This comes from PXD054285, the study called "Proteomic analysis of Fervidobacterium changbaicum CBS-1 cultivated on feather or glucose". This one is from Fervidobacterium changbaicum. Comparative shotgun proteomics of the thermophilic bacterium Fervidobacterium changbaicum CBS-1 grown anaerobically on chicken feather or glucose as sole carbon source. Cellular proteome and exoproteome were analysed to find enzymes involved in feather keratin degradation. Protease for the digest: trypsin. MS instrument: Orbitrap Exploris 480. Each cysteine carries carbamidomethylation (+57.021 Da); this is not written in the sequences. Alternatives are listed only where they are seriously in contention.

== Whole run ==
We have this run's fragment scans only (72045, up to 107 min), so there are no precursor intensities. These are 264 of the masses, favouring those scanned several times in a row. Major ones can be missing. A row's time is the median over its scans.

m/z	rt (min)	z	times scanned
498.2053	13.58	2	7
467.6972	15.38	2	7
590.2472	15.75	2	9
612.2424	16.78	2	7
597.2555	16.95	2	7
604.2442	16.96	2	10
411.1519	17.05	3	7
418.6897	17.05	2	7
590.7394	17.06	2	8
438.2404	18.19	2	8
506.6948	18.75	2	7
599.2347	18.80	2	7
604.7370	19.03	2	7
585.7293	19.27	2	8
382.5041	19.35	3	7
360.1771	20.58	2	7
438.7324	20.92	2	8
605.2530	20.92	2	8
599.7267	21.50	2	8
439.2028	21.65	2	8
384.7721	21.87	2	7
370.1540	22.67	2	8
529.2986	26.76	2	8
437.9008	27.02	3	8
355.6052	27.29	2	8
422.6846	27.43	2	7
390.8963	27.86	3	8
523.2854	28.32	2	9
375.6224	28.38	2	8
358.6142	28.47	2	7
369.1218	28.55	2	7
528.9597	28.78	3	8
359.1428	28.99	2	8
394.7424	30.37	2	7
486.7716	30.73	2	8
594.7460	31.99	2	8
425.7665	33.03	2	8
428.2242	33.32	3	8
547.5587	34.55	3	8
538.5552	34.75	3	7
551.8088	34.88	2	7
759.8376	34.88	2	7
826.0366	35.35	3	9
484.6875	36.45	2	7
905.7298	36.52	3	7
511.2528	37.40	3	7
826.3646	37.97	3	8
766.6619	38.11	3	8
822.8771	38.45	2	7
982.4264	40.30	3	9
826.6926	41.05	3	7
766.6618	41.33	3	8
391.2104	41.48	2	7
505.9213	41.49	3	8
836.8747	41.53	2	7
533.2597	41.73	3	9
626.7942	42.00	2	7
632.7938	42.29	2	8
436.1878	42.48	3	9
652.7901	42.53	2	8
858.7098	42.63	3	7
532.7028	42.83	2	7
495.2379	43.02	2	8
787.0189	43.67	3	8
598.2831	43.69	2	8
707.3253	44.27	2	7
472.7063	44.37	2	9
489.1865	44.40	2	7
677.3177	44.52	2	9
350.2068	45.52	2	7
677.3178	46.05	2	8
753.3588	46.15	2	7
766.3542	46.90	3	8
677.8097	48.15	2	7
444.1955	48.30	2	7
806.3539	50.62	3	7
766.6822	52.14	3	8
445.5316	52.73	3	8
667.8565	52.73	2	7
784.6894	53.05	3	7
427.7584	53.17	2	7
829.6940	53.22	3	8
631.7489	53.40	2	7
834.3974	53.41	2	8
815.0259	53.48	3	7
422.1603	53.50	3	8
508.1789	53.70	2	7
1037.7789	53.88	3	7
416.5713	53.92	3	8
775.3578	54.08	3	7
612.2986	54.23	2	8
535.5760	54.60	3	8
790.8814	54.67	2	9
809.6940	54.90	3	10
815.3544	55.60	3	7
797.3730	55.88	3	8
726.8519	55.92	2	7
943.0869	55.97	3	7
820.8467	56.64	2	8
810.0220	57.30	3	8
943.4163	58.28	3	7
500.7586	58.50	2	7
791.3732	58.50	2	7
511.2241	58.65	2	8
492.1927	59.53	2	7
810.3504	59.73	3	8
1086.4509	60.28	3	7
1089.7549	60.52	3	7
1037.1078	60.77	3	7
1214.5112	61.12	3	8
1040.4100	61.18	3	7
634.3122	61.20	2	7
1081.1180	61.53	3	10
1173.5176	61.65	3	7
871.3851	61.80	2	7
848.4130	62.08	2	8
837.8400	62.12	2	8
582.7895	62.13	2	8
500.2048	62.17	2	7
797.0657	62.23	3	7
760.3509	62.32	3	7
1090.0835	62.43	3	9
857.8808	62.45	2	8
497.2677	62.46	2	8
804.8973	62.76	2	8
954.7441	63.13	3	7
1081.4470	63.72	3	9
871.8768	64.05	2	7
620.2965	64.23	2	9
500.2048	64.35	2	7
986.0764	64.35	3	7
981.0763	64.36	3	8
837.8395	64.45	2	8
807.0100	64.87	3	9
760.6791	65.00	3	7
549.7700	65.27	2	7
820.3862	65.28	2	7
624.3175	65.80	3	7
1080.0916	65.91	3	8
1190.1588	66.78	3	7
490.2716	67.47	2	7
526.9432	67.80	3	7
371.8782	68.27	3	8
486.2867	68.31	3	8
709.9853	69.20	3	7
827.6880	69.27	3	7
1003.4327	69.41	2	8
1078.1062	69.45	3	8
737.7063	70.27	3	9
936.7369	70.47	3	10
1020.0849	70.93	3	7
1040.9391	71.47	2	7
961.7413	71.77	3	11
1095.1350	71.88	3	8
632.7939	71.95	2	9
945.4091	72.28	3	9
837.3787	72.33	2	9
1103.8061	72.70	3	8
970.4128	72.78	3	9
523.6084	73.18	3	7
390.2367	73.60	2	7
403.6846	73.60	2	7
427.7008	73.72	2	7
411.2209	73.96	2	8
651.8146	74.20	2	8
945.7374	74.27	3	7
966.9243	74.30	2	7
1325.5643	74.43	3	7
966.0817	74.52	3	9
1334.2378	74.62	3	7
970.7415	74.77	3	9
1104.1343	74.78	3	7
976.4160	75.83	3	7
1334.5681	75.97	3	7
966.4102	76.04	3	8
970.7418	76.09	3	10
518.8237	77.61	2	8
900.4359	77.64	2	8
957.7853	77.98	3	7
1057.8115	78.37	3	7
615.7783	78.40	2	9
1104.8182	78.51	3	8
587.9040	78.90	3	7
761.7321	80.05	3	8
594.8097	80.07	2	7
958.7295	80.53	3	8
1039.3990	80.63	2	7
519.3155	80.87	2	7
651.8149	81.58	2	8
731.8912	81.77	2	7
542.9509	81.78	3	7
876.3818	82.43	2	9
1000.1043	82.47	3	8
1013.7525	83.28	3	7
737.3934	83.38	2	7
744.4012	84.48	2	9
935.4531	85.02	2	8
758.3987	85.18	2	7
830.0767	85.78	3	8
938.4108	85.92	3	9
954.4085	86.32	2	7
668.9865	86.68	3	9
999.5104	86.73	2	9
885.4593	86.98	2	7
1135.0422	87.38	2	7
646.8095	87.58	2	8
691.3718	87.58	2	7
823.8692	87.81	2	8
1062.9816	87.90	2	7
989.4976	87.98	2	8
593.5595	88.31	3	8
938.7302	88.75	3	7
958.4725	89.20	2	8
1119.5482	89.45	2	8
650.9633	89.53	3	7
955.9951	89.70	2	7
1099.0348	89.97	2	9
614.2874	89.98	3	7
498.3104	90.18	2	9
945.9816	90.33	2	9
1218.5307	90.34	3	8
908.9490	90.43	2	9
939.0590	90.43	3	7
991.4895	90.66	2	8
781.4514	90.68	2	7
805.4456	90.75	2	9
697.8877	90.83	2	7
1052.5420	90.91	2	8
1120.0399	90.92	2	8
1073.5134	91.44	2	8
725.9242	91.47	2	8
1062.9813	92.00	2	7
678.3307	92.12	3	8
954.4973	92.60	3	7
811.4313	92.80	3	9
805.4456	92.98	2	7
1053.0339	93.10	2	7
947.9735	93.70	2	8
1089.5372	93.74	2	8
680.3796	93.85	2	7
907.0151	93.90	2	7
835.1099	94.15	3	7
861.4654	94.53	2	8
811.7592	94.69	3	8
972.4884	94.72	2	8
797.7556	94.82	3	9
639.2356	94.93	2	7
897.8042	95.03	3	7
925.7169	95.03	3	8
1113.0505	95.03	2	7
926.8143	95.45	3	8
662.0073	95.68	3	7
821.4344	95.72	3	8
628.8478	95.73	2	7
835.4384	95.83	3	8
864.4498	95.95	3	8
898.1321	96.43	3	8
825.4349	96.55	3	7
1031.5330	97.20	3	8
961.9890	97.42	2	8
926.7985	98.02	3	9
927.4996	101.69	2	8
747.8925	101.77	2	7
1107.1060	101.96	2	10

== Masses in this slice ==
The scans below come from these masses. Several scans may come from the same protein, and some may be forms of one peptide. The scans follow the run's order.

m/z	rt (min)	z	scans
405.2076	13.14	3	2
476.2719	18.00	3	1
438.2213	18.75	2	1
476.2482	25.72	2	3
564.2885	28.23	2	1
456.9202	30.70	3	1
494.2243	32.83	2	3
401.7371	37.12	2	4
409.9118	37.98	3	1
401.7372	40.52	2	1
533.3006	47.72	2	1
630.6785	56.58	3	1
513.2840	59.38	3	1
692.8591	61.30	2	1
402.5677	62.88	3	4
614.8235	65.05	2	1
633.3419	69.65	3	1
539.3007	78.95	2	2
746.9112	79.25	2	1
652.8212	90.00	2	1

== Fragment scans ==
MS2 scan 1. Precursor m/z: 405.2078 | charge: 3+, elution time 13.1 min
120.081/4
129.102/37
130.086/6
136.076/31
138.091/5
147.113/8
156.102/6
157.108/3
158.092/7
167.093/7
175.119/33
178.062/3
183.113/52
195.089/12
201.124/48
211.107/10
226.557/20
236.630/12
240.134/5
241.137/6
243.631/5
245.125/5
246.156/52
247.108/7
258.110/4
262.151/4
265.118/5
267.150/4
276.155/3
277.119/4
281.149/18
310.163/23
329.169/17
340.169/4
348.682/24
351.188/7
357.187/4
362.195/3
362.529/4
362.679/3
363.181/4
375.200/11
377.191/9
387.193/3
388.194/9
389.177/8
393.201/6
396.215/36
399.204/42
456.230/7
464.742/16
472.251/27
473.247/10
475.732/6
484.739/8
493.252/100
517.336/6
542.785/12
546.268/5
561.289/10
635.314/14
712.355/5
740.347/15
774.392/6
Ion assignments: Y immonium at 136.076, y1-H2O at 157.108, y1-NH3 at 158.092, int. GH-CO at 167.093, y1 at 175.119, int. GH at 195.089, a2 at 201.124, b2-H2O at 211.107, y4^2 at 236.630, y2 at 246.156, b5-H2O^2 at 281.149, y7^3 at 310.163, y8^3 at 329.169, int. GHR at 351.188, y3-H2O at 357.187, y9^3 at 362.195, y9^3 M+1 at 362.529, b6-H2O^2 at 362.679, y3 at 375.200, y6^2 at 396.215, parent-H2O^3 at 399.204, y7-NH3^2 at 456.230, y7^2 at 464.742, y4 at 472.251, b8-H2O^2 at 475.732, b8^2 at 484.739, y8^2 at 493.252, y9^2 at 542.785, int. RYPE at 546.268, b5-H2O at 561.289, y5 at 635.314, y6-NH3 at 774.392
Best match: EVGHRYPEAR
Confidence: near certain
Protein: 8-oxoguanine DNA glycosylase/AP lyase (ogg, A0ABX5QQJ2)

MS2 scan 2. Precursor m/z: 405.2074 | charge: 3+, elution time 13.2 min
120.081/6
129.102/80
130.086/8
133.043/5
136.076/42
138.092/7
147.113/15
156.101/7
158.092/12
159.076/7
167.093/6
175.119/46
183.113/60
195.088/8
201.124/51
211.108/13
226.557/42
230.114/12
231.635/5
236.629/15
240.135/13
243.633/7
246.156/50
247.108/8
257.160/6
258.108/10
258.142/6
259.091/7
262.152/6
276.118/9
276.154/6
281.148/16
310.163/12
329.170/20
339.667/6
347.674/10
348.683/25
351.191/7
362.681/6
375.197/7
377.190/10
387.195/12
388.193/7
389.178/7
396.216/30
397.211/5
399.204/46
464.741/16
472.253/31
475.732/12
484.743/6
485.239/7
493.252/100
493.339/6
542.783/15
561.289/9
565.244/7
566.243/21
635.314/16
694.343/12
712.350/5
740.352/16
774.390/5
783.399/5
The same precursor as scan 1 and at about the same time. The peaks in common include scan 1's y4^2, y5, y6^2, y7^2, y7^3, y8^2, y8^3 and y9^2.
Ion assignments: Y immonium at 136.076, y1-NH3 at 158.092, int. GH-CO at 167.093, y1 at 175.119, int. GH at 195.088, a2 at 201.124, b2-H2O at 211.108, y4^2 at 236.629, y2 at 246.156, a3 at 258.142, b5-H2O^2 at 281.148, y7^3 at 310.163, y8^3 at 329.170, int. GHR at 351.191, b6-H2O^2 at 362.681, y3 at 375.197, y6^2 at 396.216, parent-H2O^3 at 399.204, y7^2 at 464.741, y4 at 472.253, b8-H2O^2 at 475.732, y8-NH3^2 at 484.743, y8^2 at 493.252, y9^2 at 542.783, b5-H2O at 561.289, y5 at 635.314, y6-NH3 at 774.390
Best match: EVGHRYPEAR
Confidence: near certain
Protein: 8-oxoguanine DNA glycosylase/AP lyase (ogg, A0ABX5QQJ2)

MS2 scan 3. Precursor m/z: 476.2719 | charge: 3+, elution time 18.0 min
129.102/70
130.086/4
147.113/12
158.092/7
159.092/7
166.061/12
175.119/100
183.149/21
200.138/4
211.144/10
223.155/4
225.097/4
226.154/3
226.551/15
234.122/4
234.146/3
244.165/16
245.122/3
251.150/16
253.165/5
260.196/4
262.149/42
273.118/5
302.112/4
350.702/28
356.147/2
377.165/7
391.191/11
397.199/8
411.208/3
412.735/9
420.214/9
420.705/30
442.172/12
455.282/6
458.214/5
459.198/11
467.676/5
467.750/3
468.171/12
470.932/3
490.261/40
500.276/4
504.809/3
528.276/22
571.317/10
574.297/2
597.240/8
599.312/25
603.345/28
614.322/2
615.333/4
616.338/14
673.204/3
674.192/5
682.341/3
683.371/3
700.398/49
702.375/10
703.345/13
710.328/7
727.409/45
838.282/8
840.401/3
Ion assignments: y1-NH3 at 158.092, y1 at 175.119, int. PL-CO at 183.149, int. AK at 200.138, int. PL at 211.144, int. KP at 226.154, y2-NH3 at 245.122, b2-NH3 at 253.165, y2 at 262.149, y6^2 at 350.702, y3 at 391.191, b7^2 at 412.735, y4 at 490.261, b4 at 528.276, a5 at 571.317, b5 at 599.312, y5 at 603.345, y6-NH3 at 683.371, y6 at 700.398, b6 at 727.409
Best match: IREEAKPLVESR
Confidence: near certain
Protein: 8-oxoguanine DNA glycosylase/AP lyase (ogg, A0ABX5QQJ2)
Probably co-isolated: IHECGLPK (2+, m/z 477.25): y1 at 147.113, y2 at 244.165, b2 at 251.150, y5 at 574.297, b5 at 597.240, y6 at 703.345, b6 at 710.328, y7 at 840.401

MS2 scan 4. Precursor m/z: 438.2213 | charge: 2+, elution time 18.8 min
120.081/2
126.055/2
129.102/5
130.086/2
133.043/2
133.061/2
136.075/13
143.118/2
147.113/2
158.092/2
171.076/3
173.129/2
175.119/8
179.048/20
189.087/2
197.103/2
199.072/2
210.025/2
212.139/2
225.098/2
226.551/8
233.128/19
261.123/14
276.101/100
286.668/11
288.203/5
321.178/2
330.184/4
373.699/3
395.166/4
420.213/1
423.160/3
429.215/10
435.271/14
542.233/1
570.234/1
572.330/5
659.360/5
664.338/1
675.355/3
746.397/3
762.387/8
Ion assignments: F immonium at 120.081, y1-NH3 at 158.092, y1 at 175.119, a2 at 189.087, b2-H2O at 199.072, y4^2 at 286.668, y2 at 288.203, y5-H2O^2 at 321.178, y5^2 at 330.184, y6^2 at 373.699, b4-H2O at 423.160, parent-H2O^2 at 429.215, y3 at 435.271, b5-H2O at 570.234, y4 at 572.330, y5 at 659.360, y6 at 746.397
Best match: ESSHFLR
Confidence: near certain
Protein: 8-oxoguanine DNA glycosylase/AP lyase (ogg, A0ABX5QQJ2)

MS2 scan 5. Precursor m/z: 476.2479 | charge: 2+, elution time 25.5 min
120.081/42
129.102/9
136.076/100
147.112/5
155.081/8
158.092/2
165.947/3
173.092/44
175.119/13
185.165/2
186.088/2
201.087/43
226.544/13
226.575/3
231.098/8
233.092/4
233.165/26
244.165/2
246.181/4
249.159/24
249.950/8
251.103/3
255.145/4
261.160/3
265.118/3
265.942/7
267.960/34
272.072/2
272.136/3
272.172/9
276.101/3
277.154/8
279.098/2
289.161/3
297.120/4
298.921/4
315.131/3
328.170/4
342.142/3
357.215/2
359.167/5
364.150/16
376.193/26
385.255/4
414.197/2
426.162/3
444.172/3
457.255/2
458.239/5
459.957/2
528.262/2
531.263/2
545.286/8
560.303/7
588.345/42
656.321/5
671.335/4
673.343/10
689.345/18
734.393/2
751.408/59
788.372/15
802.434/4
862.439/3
Ion assignments: Y immonium at 136.076, y1-NH3 at 158.092, a2 at 173.092, y1 at 175.119, b2 at 201.087, int. YI-CO at 249.159, y2-NH3 at 272.136, int. YI at 277.154, y2 at 289.161, y3-NH3 at 359.167, b3 at 364.150, y3 at 376.193, y4-H2O at 457.255, y4-NH3 at 458.239, y5 at 588.345, y6 at 751.408, y7-H2O at 862.439
Best match: AEYIVSNR
Confidence: near certain
Protein: 8-oxoguanine DNA glycosylase/AP lyase (ogg, A0ABX5QQJ2)

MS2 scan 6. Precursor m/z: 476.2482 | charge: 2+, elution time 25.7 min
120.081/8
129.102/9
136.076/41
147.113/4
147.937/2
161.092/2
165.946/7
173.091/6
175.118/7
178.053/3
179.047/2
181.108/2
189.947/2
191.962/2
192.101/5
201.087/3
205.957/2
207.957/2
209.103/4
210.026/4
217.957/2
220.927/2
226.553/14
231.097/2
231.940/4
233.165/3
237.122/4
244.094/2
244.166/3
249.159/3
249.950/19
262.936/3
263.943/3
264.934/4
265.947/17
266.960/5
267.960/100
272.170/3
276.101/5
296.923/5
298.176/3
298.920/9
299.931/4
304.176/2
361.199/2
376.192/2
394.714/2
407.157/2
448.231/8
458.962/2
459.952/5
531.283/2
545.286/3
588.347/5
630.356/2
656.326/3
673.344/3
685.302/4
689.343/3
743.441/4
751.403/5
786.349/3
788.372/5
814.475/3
The same precursor as scan 5 and at about the same time. Shared peaks include that scan's b2, y1, y3, y5 and y6.
Ion assignments: Y immonium at 136.076, a2 at 173.091, y1 at 175.118, b2 at 201.087, y3 at 376.192, y5 at 588.347, y6 at 751.403
Best match: AEYIVSNR
Confidence: very likely
Protein: 8-oxoguanine DNA glycosylase/AP lyase (ogg, A0ABX5QQJ2)

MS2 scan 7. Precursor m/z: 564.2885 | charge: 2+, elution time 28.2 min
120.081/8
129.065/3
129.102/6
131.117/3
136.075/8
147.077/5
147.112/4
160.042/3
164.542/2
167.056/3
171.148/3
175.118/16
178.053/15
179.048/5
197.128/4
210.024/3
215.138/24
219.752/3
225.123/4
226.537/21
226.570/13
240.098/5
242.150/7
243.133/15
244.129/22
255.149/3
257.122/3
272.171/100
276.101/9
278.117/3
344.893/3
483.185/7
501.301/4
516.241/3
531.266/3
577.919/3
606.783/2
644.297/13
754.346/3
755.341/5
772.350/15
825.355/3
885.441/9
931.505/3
Ion assignments: y1 at 175.118, a2 at 215.138, b2-H2O at 225.123, int. IQ at 242.150, b2 at 243.133, int. QQ at 257.122, y2 at 272.171, y4 at 516.241, y5 at 644.297, y6-H2O at 754.346, y6 at 772.350, y7 at 885.441
Best match: ELIQQEDPR
Confidence: near certain
Protein: 8-oxoguanine DNA glycosylase/AP lyase (ogg, A0ABX5QQJ2)

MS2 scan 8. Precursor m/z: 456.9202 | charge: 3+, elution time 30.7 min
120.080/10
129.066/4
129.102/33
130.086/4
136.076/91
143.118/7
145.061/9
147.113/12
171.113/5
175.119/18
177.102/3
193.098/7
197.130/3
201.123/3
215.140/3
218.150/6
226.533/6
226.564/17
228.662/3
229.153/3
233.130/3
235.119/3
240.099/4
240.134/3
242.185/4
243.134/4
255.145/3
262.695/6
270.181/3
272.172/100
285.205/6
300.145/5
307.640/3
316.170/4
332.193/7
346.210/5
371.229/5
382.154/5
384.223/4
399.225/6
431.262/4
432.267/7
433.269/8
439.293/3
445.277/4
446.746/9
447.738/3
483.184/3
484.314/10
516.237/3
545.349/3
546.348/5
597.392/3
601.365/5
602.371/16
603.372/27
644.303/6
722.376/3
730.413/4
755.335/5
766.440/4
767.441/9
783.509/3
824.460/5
Compared with scan 7, this peptide measures about 241.18 Da heavier. Shared peaks include scan 7's y1, y2, y4 and y5. Moved by the same mass: scan 7's b2 to 484.314 (b4 here).
Ion assignments: y1 at 175.119, b2 at 242.185, y2-NH3 at 255.145, y2 at 272.172, b3 at 371.229, b4 at 484.314, y4 at 516.237, b5 at 597.392, y5 at 644.303, y6-NH3 at 755.335
Best match: LKELIQQEDPR
Confidence: very likely
Protein: 8-oxoguanine DNA glycosylase/AP lyase (ogg, A0ABX5QQJ2)
Probably co-isolated: HPM[+15.9949]PYGDLVAQK (3+, m/z 457.90): y1 at 147.113, b2 at 235.119, y3 at 346.210, b3 at 382.154, y4 at 445.277, y7 at 730.413

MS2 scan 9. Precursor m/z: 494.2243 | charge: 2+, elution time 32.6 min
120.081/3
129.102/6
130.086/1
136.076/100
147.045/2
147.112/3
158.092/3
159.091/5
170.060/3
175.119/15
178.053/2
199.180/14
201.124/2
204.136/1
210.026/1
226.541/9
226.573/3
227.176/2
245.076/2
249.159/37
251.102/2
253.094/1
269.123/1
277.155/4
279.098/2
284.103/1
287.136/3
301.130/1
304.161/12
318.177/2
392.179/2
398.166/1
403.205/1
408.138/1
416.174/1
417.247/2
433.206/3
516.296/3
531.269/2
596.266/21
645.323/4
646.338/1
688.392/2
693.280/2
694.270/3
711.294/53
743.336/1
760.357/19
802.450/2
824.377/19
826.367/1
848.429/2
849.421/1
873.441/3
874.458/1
Ion assignments: Y immonium at 136.076, y1-NH3 at 158.092, y1 at 175.119, a2 at 249.159, int. DY-CO at 251.102, b2 at 277.155, int. DY at 279.098, y2-NH3 at 287.136, y2 at 304.161, b3 at 392.179, int. DYE at 408.138, y3-NH3 at 416.174, y3 at 433.206, y4 at 596.266, y5-H2O at 693.280, y5-NH3 at 694.270, y5 at 711.294, y6 at 824.377
Best match: YLDYEER
Confidence: near certain
Protein: 8-oxoguanine DNA glycosylase/AP lyase (ogg, A0ABX5QQJ2)

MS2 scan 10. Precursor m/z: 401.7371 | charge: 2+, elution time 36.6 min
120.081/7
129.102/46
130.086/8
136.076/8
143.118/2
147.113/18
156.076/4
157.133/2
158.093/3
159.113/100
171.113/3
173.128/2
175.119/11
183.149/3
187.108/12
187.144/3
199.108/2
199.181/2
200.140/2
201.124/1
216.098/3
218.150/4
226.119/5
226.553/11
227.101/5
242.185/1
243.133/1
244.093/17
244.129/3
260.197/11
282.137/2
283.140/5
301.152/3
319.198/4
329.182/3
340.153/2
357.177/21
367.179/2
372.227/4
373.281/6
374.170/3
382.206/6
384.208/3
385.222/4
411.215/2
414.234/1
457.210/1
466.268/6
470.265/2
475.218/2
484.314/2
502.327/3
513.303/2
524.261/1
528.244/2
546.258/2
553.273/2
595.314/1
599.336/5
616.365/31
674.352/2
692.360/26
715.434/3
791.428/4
Ion assignments: y1-H2O at 129.102, y1-NH3 at 130.086, y1 at 147.113, a2 at 159.113, b2 at 187.108, int. NE-CO at 216.098, y2-H2O at 242.185, int. EL at 243.133, int. NE at 244.093, y2 at 260.197, b3-H2O at 283.140, b3 at 301.152, int. NEL at 357.177, y3 at 373.281, int. NELL at 470.265, y4-H2O at 484.314, y4 at 502.327, y5-NH3 at 599.336, y5 at 616.365, y6 at 715.434
Best match: SVNELLK
Confidence: very likely
Protein: 8-oxoguanine DNA glycosylase/AP lyase (ogg, A0ABX5QQJ2)

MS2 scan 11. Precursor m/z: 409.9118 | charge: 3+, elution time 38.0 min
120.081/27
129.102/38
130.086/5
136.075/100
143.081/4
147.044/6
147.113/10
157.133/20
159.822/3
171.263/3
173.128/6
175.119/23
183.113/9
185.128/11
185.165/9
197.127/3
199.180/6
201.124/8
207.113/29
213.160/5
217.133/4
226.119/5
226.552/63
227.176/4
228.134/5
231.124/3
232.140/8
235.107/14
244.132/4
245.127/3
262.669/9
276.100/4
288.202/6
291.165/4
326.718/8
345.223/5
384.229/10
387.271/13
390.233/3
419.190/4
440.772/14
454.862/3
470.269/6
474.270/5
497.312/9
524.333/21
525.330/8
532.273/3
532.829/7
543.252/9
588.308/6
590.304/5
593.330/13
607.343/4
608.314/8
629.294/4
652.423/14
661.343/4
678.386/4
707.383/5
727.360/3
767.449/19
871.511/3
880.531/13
Ion assignments: Y immonium at 136.075, int. AI-CO at 157.133, y1 at 175.119, int. AI at 185.128, int. VL-CO at 185.165, int. IL-CO at 199.180, a2 at 207.113, int. VL at 213.160, int. IL at 227.176, b2 at 235.107, y4^2 at 262.669, y2 at 288.202, y5^2 at 326.718, y6^2 at 384.229, y3 at 387.271, y7^2 at 440.772, y8^2 at 497.312, y4 at 524.333, y9^2 at 532.829, y5 at 652.423, y6 at 767.449, y7 at 880.531
Best match: YAILDKHVLR
Confidence: near certain
Protein: 8-oxoguanine DNA glycosylase/AP lyase (ogg, A0ABX5QQJ2)

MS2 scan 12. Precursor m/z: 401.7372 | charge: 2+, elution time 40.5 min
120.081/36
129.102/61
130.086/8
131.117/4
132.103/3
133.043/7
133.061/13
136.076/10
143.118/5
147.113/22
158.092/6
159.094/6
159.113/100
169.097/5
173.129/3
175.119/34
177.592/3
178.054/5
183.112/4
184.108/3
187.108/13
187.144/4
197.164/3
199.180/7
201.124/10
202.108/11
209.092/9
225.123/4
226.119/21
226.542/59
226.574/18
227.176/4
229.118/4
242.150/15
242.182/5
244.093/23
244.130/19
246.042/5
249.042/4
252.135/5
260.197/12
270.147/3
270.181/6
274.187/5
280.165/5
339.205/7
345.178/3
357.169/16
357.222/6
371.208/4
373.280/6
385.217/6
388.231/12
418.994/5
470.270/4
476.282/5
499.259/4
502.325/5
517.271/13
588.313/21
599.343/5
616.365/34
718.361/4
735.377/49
Same precursor as scan 10, but 4 min later. Shared peaks include that scan's b2, y1, y2, y3, y4 and y5.
Ion assignments: y1-H2O at 129.102, y1-NH3 at 130.086, y1 at 147.113, a2 at 159.113, b2-H2O at 169.097, b2 at 187.108, y2 at 260.197, y3 at 373.280, y4 at 502.325, y5-NH3 at 599.343, y5 at 616.365
Best match: SVNELLK
Confidence: very likely
Protein: 8-oxoguanine DNA glycosylase/AP lyase (ogg, A0ABX5QQJ2)

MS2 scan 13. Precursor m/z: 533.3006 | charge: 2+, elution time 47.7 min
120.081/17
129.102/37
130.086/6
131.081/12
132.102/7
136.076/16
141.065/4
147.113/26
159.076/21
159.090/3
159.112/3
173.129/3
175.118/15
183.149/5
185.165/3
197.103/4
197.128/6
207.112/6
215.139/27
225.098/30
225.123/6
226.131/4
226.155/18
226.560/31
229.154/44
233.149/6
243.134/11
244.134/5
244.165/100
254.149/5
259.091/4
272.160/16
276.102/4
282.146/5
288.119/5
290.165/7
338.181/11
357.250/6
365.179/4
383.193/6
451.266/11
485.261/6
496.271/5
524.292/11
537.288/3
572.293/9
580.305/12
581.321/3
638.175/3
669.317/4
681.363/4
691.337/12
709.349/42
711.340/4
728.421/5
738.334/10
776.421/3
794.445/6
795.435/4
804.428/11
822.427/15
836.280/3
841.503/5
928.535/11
Ion assignments: y1-H2O at 129.102, y1-NH3 at 130.086, y1 at 147.113, a2 at 197.103, int. IE-CO at 215.139, b2 at 225.098, int. IE-H2O at 225.123, y2-H2O at 226.155, int. IE at 243.134, y2 at 244.165, int. EE at 259.091, b3 at 338.181, y3 at 357.250, b4 at 451.266, int. LIEE at 485.261, parent-H2O^2 at 524.292, b5 at 580.305, b6-H2O at 691.337, b6 at 709.349, y6 at 728.421, b7-H2O at 804.428, b7 at 822.427, y7 at 841.503, y8 at 928.535
Best match: HSLIEEIPK
Confidence: near certain
Protein: 8-oxoguanine DNA glycosylase/AP lyase (ogg, A0ABX5QQJ2)

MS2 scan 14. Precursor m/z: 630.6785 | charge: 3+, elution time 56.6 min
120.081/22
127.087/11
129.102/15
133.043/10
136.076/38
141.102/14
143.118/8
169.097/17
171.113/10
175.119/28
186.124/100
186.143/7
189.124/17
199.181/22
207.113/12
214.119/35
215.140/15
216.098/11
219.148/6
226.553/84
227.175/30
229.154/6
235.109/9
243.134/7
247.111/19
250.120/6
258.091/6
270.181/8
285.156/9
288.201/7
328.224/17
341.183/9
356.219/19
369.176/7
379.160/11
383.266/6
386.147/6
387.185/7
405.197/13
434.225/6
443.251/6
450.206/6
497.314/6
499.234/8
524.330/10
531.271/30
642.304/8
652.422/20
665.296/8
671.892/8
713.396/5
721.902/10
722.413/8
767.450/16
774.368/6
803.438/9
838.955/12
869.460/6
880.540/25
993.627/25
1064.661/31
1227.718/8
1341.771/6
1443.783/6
Relative to scan 11, the neutral mass is about 662.30 Da heavier. Recurring here: that scan's y1, y2, y4, y5, y6, y7 and y8^2.
Ion assignments: Y immonium at 136.076, int. VA-CO at 143.118, int. VA at 171.113, y1 at 175.119, a2 at 186.124, int. IL-CO at 199.181, int. AY-CO at 207.113, b2 at 214.119, int. TN at 216.098, int. IL at 227.175, int. AY at 235.109, b3 at 285.156, y2 at 288.201, int. YTN at 379.160, y8^2 at 497.314, y4 at 524.330, y5 at 652.422, y12-NH3^2 at 713.396, y12^2 at 721.902, y6 at 767.450, y13^2 at 803.438, y14^2 at 838.955, y7 at 880.540, y8 at 993.627, y9 at 1064.661, y10 at 1227.718, y11 at 1341.771
Best match: NVAYTNYAILDKHVLR
Confidence: near certain
Protein: 8-oxoguanine DNA glycosylase/AP lyase (ogg, A0ABX5QQJ2)

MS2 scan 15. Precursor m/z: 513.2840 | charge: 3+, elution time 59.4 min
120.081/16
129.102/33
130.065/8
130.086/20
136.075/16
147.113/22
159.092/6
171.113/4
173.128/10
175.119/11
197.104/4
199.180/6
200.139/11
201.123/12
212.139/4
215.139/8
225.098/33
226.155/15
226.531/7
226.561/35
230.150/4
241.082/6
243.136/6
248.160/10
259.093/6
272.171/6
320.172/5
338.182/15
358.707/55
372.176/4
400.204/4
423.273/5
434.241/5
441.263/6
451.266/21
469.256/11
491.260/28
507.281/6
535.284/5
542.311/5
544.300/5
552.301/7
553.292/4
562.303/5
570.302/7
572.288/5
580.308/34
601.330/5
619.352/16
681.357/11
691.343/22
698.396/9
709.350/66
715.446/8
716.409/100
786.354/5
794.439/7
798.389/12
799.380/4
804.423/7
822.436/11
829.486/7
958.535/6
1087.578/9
Against scan 13, this peptide measures about 472.24 Da heavier. The peaks in common include scan 13's b2, b3, b4, b5, b6, b7 and y1. Moved by the same mass: that scan's y2 to 716.409 (y6 here), y3 to 829.486 (y7 here).
Ion assignments: y1-H2O at 129.102, y1-NH3 at 130.086, y1 at 147.113, W immonium at 159.092, int. SL-CO at 173.128, a2 at 197.104, int. SL at 201.123, b2 at 225.098, int. PK at 226.155, y2-H2O at 230.150, int. EE-H2O at 241.082, y2 at 248.160, int. EE at 259.093, b3-H2O at 320.172, b3 at 338.182, y6^2 at 358.707, int. IEE at 372.176, a4 at 423.273, y3 at 434.241, b4 at 451.266, int. PKGW at 469.256, y4 at 491.260, parent-H2O^3 at 507.281, y9-H2O^2 at 535.284, b5-H2O at 562.303, int. PKGWT at 570.302, b5 at 580.308, y5 at 619.352, a6 at 681.357, b6-H2O at 691.343, y6-H2O at 698.396, b6 at 709.350, y6 at 716.409, a7 at 794.439, b7-H2O at 804.423, b7 at 822.436, y7 at 829.486, y8 at 958.535, y9 at 1087.578
Best match: HSLIEEIPKGWTK
Confidence: near certain
Protein: 8-oxoguanine DNA glycosylase/AP lyase (ogg, A0ABX5QQJ2)

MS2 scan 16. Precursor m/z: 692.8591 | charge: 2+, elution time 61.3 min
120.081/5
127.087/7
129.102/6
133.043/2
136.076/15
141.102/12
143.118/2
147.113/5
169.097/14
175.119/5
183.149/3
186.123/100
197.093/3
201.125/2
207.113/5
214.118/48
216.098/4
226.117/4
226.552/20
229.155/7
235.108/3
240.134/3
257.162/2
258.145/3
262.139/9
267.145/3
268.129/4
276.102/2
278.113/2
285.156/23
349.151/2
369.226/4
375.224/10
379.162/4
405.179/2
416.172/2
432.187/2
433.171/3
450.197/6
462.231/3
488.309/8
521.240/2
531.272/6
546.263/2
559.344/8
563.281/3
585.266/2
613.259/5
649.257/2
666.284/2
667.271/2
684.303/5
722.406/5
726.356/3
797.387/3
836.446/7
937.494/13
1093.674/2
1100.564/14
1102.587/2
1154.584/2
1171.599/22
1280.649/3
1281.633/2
Against scan 14, this peptide measures about 505.31 Da lighter. Recurring here: scan 14's b2 and b3. Shifted by that mass: that scan's y5 to 147.113 (y1 here), y6 to 262.139 (y2 here), y7 to 375.224 (y3 here), y8 to 488.309 (y4 here), y9 to 559.344 (y5 here).
Ion assignments: y1-H2O at 129.102, Y immonium at 136.076, y1 at 147.113, a2 at 186.123, b2-NH3 at 197.093, int. AY-CO at 207.113, b2 at 214.118, int. TN at 216.098, int. AY at 235.108, a3 at 257.162, y2 at 262.139, b3-H2O at 267.145, b3-NH3 at 268.129, int. NY at 278.113, b3 at 285.156, int. NYA at 349.151, y3 at 375.224, int. YTN at 379.162, int. AYTN at 450.197, int. NYAI at 462.231, y4 at 488.309, y5 at 559.344, y6 at 722.406, y7 at 836.446, y8 at 937.494, y9 at 1100.564, y10-NH3 at 1154.584, y10 at 1171.599
Best match: NVAYTNYAILDK
Confidence: near certain
Protein: 8-oxoguanine DNA glycosylase/AP lyase (ogg, A0ABX5QQJ2)

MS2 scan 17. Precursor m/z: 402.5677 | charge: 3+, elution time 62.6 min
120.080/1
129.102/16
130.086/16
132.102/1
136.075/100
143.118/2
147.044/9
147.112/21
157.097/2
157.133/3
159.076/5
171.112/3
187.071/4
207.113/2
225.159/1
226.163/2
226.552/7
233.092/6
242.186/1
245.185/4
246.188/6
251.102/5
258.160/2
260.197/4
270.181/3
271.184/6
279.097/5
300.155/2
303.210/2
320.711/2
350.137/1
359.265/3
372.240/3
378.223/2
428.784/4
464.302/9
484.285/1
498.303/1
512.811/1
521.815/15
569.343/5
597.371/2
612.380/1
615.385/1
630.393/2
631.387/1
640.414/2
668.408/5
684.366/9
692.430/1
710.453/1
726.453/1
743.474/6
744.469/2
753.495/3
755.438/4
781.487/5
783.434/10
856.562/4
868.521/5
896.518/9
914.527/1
Ion assignments: y1-H2O at 129.102, y1-NH3 at 130.086, Y immonium at 136.075, y1 at 147.112, y2-H2O at 242.186, a2 at 251.102, y2 at 260.197, b2 at 279.097, b3 at 350.137, y7^2 at 428.784, y8^2 at 464.302, int. QKNI at 484.285, y7 at 856.562
Best match: DYAQKNILLK
Confidence: toss-up
Protein: POTRA domain-containing protein (CBS1_02520, A0ABX5QQK6), if the peptide is right

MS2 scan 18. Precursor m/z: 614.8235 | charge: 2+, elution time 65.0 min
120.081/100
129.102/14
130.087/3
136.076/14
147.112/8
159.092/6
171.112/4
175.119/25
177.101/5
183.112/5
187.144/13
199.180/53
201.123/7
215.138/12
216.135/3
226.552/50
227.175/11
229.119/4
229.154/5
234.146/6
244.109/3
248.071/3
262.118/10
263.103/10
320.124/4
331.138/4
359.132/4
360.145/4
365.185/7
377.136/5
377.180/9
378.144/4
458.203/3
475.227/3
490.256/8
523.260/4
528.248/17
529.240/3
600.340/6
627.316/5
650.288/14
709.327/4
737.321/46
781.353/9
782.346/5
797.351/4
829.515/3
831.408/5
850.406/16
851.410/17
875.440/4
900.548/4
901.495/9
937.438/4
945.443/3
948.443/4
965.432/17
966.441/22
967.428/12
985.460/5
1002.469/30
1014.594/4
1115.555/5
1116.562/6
Ion assignments: F immonium at 120.081, y1-H2O at 129.102, y1-NH3 at 130.087, Y immonium at 136.076, y1 at 147.112, a2 at 199.180, y2-H2O at 216.135, b2 at 227.175, y2 at 234.146, y3 at 365.185, y4 at 528.248, y5 at 627.316, y7 at 831.408, y8 at 945.443, y9 at 1002.469, y10 at 1115.555, y10 M+1 at 1116.562
Best match: IIGNGFVYMSK
Confidence: near certain
Protein: 8-oxoguanine DNA glycosylase/AP lyase (ogg, A0ABX5QQJ2)

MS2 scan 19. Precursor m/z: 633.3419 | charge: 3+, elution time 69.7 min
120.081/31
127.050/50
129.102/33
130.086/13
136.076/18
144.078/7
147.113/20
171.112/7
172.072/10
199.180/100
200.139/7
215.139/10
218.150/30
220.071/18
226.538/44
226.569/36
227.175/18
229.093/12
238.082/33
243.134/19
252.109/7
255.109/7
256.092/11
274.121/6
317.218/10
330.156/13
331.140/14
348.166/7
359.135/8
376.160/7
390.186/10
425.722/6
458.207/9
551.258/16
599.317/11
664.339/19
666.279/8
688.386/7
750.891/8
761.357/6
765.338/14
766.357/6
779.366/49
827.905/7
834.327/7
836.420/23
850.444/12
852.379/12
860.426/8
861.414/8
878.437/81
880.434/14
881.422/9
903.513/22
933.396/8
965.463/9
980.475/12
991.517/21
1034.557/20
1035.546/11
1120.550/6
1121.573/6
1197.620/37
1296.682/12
Against scan 18, the neutral mass is about 669.37 Da heavier. Shared peaks include that scan's b2 and y1. Moved by the same mass: that scan's y2 to 903.513 (y8 here), y3 to 1034.557 (y9 here), y4 to 1197.620 (y10 here), y5 to 1296.682 (y11 here).
Ion assignments: F immonium at 120.081, y1-H2O at 129.102, y1-NH3 at 130.086, Y immonium at 136.076, y1 at 147.113, a2 at 199.180, y2-H2O at 200.139, y2 at 218.150, b2 at 227.175, int. GNG at 229.093, y3 at 317.218, int. GNGF at 376.160, y10^2 at 599.317, y6 at 688.386, y13^2 at 750.891, y15-NH3^2 at 827.905, y15^2 at 836.420, y8 at 903.513, y9 at 1034.557, y10 at 1197.620, y11 at 1296.682
Best match: IIGNGFVYMSKEELVAK
Confidence: near certain
Protein: 8-oxoguanine DNA glycosylase/AP lyase (ogg, A0ABX5QQJ2)
Probably co-isolated: ICM[+15.9949]HEFVIDNEEFAK (3+, m/z 633.29): b2 at 274.121, b6 at 834.327, y7 at 852.379, b7 at 933.396, y8 at 965.463

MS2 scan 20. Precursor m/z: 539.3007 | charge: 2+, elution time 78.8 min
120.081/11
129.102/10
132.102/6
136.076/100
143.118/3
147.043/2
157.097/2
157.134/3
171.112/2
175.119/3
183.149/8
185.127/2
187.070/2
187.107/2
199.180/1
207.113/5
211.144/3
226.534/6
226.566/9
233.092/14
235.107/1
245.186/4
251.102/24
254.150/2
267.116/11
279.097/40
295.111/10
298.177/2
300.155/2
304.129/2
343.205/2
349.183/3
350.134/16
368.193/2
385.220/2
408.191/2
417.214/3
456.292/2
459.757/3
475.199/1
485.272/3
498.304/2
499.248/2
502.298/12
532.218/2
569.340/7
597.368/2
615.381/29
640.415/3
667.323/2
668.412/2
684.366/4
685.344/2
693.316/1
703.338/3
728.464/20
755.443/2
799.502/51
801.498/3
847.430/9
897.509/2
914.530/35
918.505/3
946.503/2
Ion assignments: y1 at 132.102, Y immonium at 136.076, int. YA-CO at 207.113, int. YA at 235.107, y2 at 245.186, a2 at 251.102, b2 at 279.097, b3 at 350.134, b7^2 at 417.214, y6 at 728.464, y7 at 799.502, a8 at 918.505, b8 at 946.503
Best match: DYAQKNILL
Confidence: likely
Protein: POTRA domain-containing protein (CBS1_02520, A0ABX5QQK6), if the peptide is right

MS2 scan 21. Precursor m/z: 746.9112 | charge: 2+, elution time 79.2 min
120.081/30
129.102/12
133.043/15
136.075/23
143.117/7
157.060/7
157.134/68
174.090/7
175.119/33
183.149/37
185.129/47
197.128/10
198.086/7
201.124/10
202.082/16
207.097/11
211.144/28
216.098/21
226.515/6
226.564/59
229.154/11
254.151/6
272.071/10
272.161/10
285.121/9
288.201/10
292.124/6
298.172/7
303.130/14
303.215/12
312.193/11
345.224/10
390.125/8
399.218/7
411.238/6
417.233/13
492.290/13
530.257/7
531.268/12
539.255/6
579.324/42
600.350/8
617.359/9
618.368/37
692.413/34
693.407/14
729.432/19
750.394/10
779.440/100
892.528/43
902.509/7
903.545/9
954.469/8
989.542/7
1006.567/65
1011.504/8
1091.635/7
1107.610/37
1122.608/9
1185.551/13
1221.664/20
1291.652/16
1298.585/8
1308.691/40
Ion assignments: F immonium at 120.081, a2 at 157.134, y1 at 175.119, b2 at 185.129, int. NT-H2O at 198.086, int. LS at 201.124, int. SN at 202.082, int. NT at 216.098, b3-H2O at 254.151, b3 at 272.161, int. SNT-H2O at 285.121, y2 at 288.201, int. SNT at 303.130, y3 at 345.224, y4 at 492.290, y5 at 579.324, y6 at 692.413, y7 at 779.440, y8 at 892.528, y9-NH3 at 989.542, y9 at 1006.567, y10 at 1107.610, y11 at 1221.664, y12-NH3 at 1291.652, y12 at 1308.691
Best match: ALSNTNLSLSFGIR
Confidence: near certain
Protein: POTRA domain-containing protein (CBS1_02520, A0ABX5QQK6)

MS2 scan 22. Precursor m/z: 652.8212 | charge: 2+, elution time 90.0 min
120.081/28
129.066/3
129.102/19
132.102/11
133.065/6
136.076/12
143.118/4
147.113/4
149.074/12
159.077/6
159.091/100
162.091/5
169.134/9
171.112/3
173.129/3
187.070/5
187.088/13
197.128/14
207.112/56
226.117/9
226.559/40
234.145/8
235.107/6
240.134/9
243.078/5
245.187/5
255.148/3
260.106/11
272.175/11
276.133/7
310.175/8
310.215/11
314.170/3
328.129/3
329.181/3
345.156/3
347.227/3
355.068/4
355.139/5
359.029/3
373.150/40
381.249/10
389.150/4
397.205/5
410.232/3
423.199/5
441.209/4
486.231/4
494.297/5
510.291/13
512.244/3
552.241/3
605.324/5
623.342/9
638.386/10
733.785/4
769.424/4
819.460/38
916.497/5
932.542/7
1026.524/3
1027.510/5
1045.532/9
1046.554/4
Ion assignments: F immonium at 120.081, y1-H2O at 129.102, y1 at 147.113, y2 at 234.145, b2-NH3 at 243.078, b2 at 260.106, y3 at 347.227, b3 at 389.150, y4 at 494.297, y5-NH3 at 605.324, y6 at 769.424, y7 at 916.497, y8 at 1045.532
Best match: MQEFFQFLSK
Confidence: very likely
Protein: POTRA domain-containing protein (CBS1_02520, A0ABX5QQK6)

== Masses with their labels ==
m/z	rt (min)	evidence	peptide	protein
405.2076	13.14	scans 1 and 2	EVGHRYPEAR	ogg
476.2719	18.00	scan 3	IREEAKPLVESR	ogg
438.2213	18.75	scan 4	ESSHFLR	ogg
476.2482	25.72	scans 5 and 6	AEYIVSNR	ogg
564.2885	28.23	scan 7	ELIQQEDPR	ogg
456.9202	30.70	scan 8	LKELIQQEDPR	ogg
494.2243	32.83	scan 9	YLDYEER	ogg
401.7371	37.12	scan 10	SVNELLK	ogg
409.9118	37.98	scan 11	YAILDKHVLR	ogg
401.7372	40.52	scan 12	SVNELLK	ogg
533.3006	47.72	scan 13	HSLIEEIPK	ogg
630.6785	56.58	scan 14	NVAYTNYAILDKHVLR	ogg
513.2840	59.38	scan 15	HSLIEEIPKGWTK	ogg
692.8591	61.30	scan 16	NVAYTNYAILDK	ogg
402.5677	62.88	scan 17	DYAQKNILLK (only a guess)	POTRA domain-containing protein (A0ABX5QQK6), if the peptide is right
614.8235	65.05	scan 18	IIGNGFVYMSK	ogg
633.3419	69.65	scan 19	IIGNGFVYMSKEELVAK	ogg
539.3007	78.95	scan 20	DYAQKNILL (uncertain)	POTRA domain-containing protein (A0ABX5QQK6), if the peptide is right
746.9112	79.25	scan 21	ALSNTNLSLSFGIR	POTRA domain-containing protein (A0ABX5QQK6)
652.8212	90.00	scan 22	MQEFFQFLSK	POTRA domain-containing protein (A0ABX5QQK6)

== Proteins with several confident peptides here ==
- Scans 1, 2, 3, 4, 5, 6, 7, 8, 9, 10, 11, 12, 13, 14, 15, 16, 18 and 19: 15 peptides of 8-oxoguanine DNA glycosylase/AP lyase (ogg, A0ABX5QQJ2). These scans cover residues 2-8, 13-24, 64-80, 83-100, 106-116, 130-152, 157-169 and 172-178 of its 207 residues.
- Scans 21 and 22: 2 peptides of POTRA domain-containing protein (CBS1_02520, A0ABX5QQK6). These scans cover residues 243-252 and 481-494 of its 738 residues. Scans 17 and 20 may belong here too.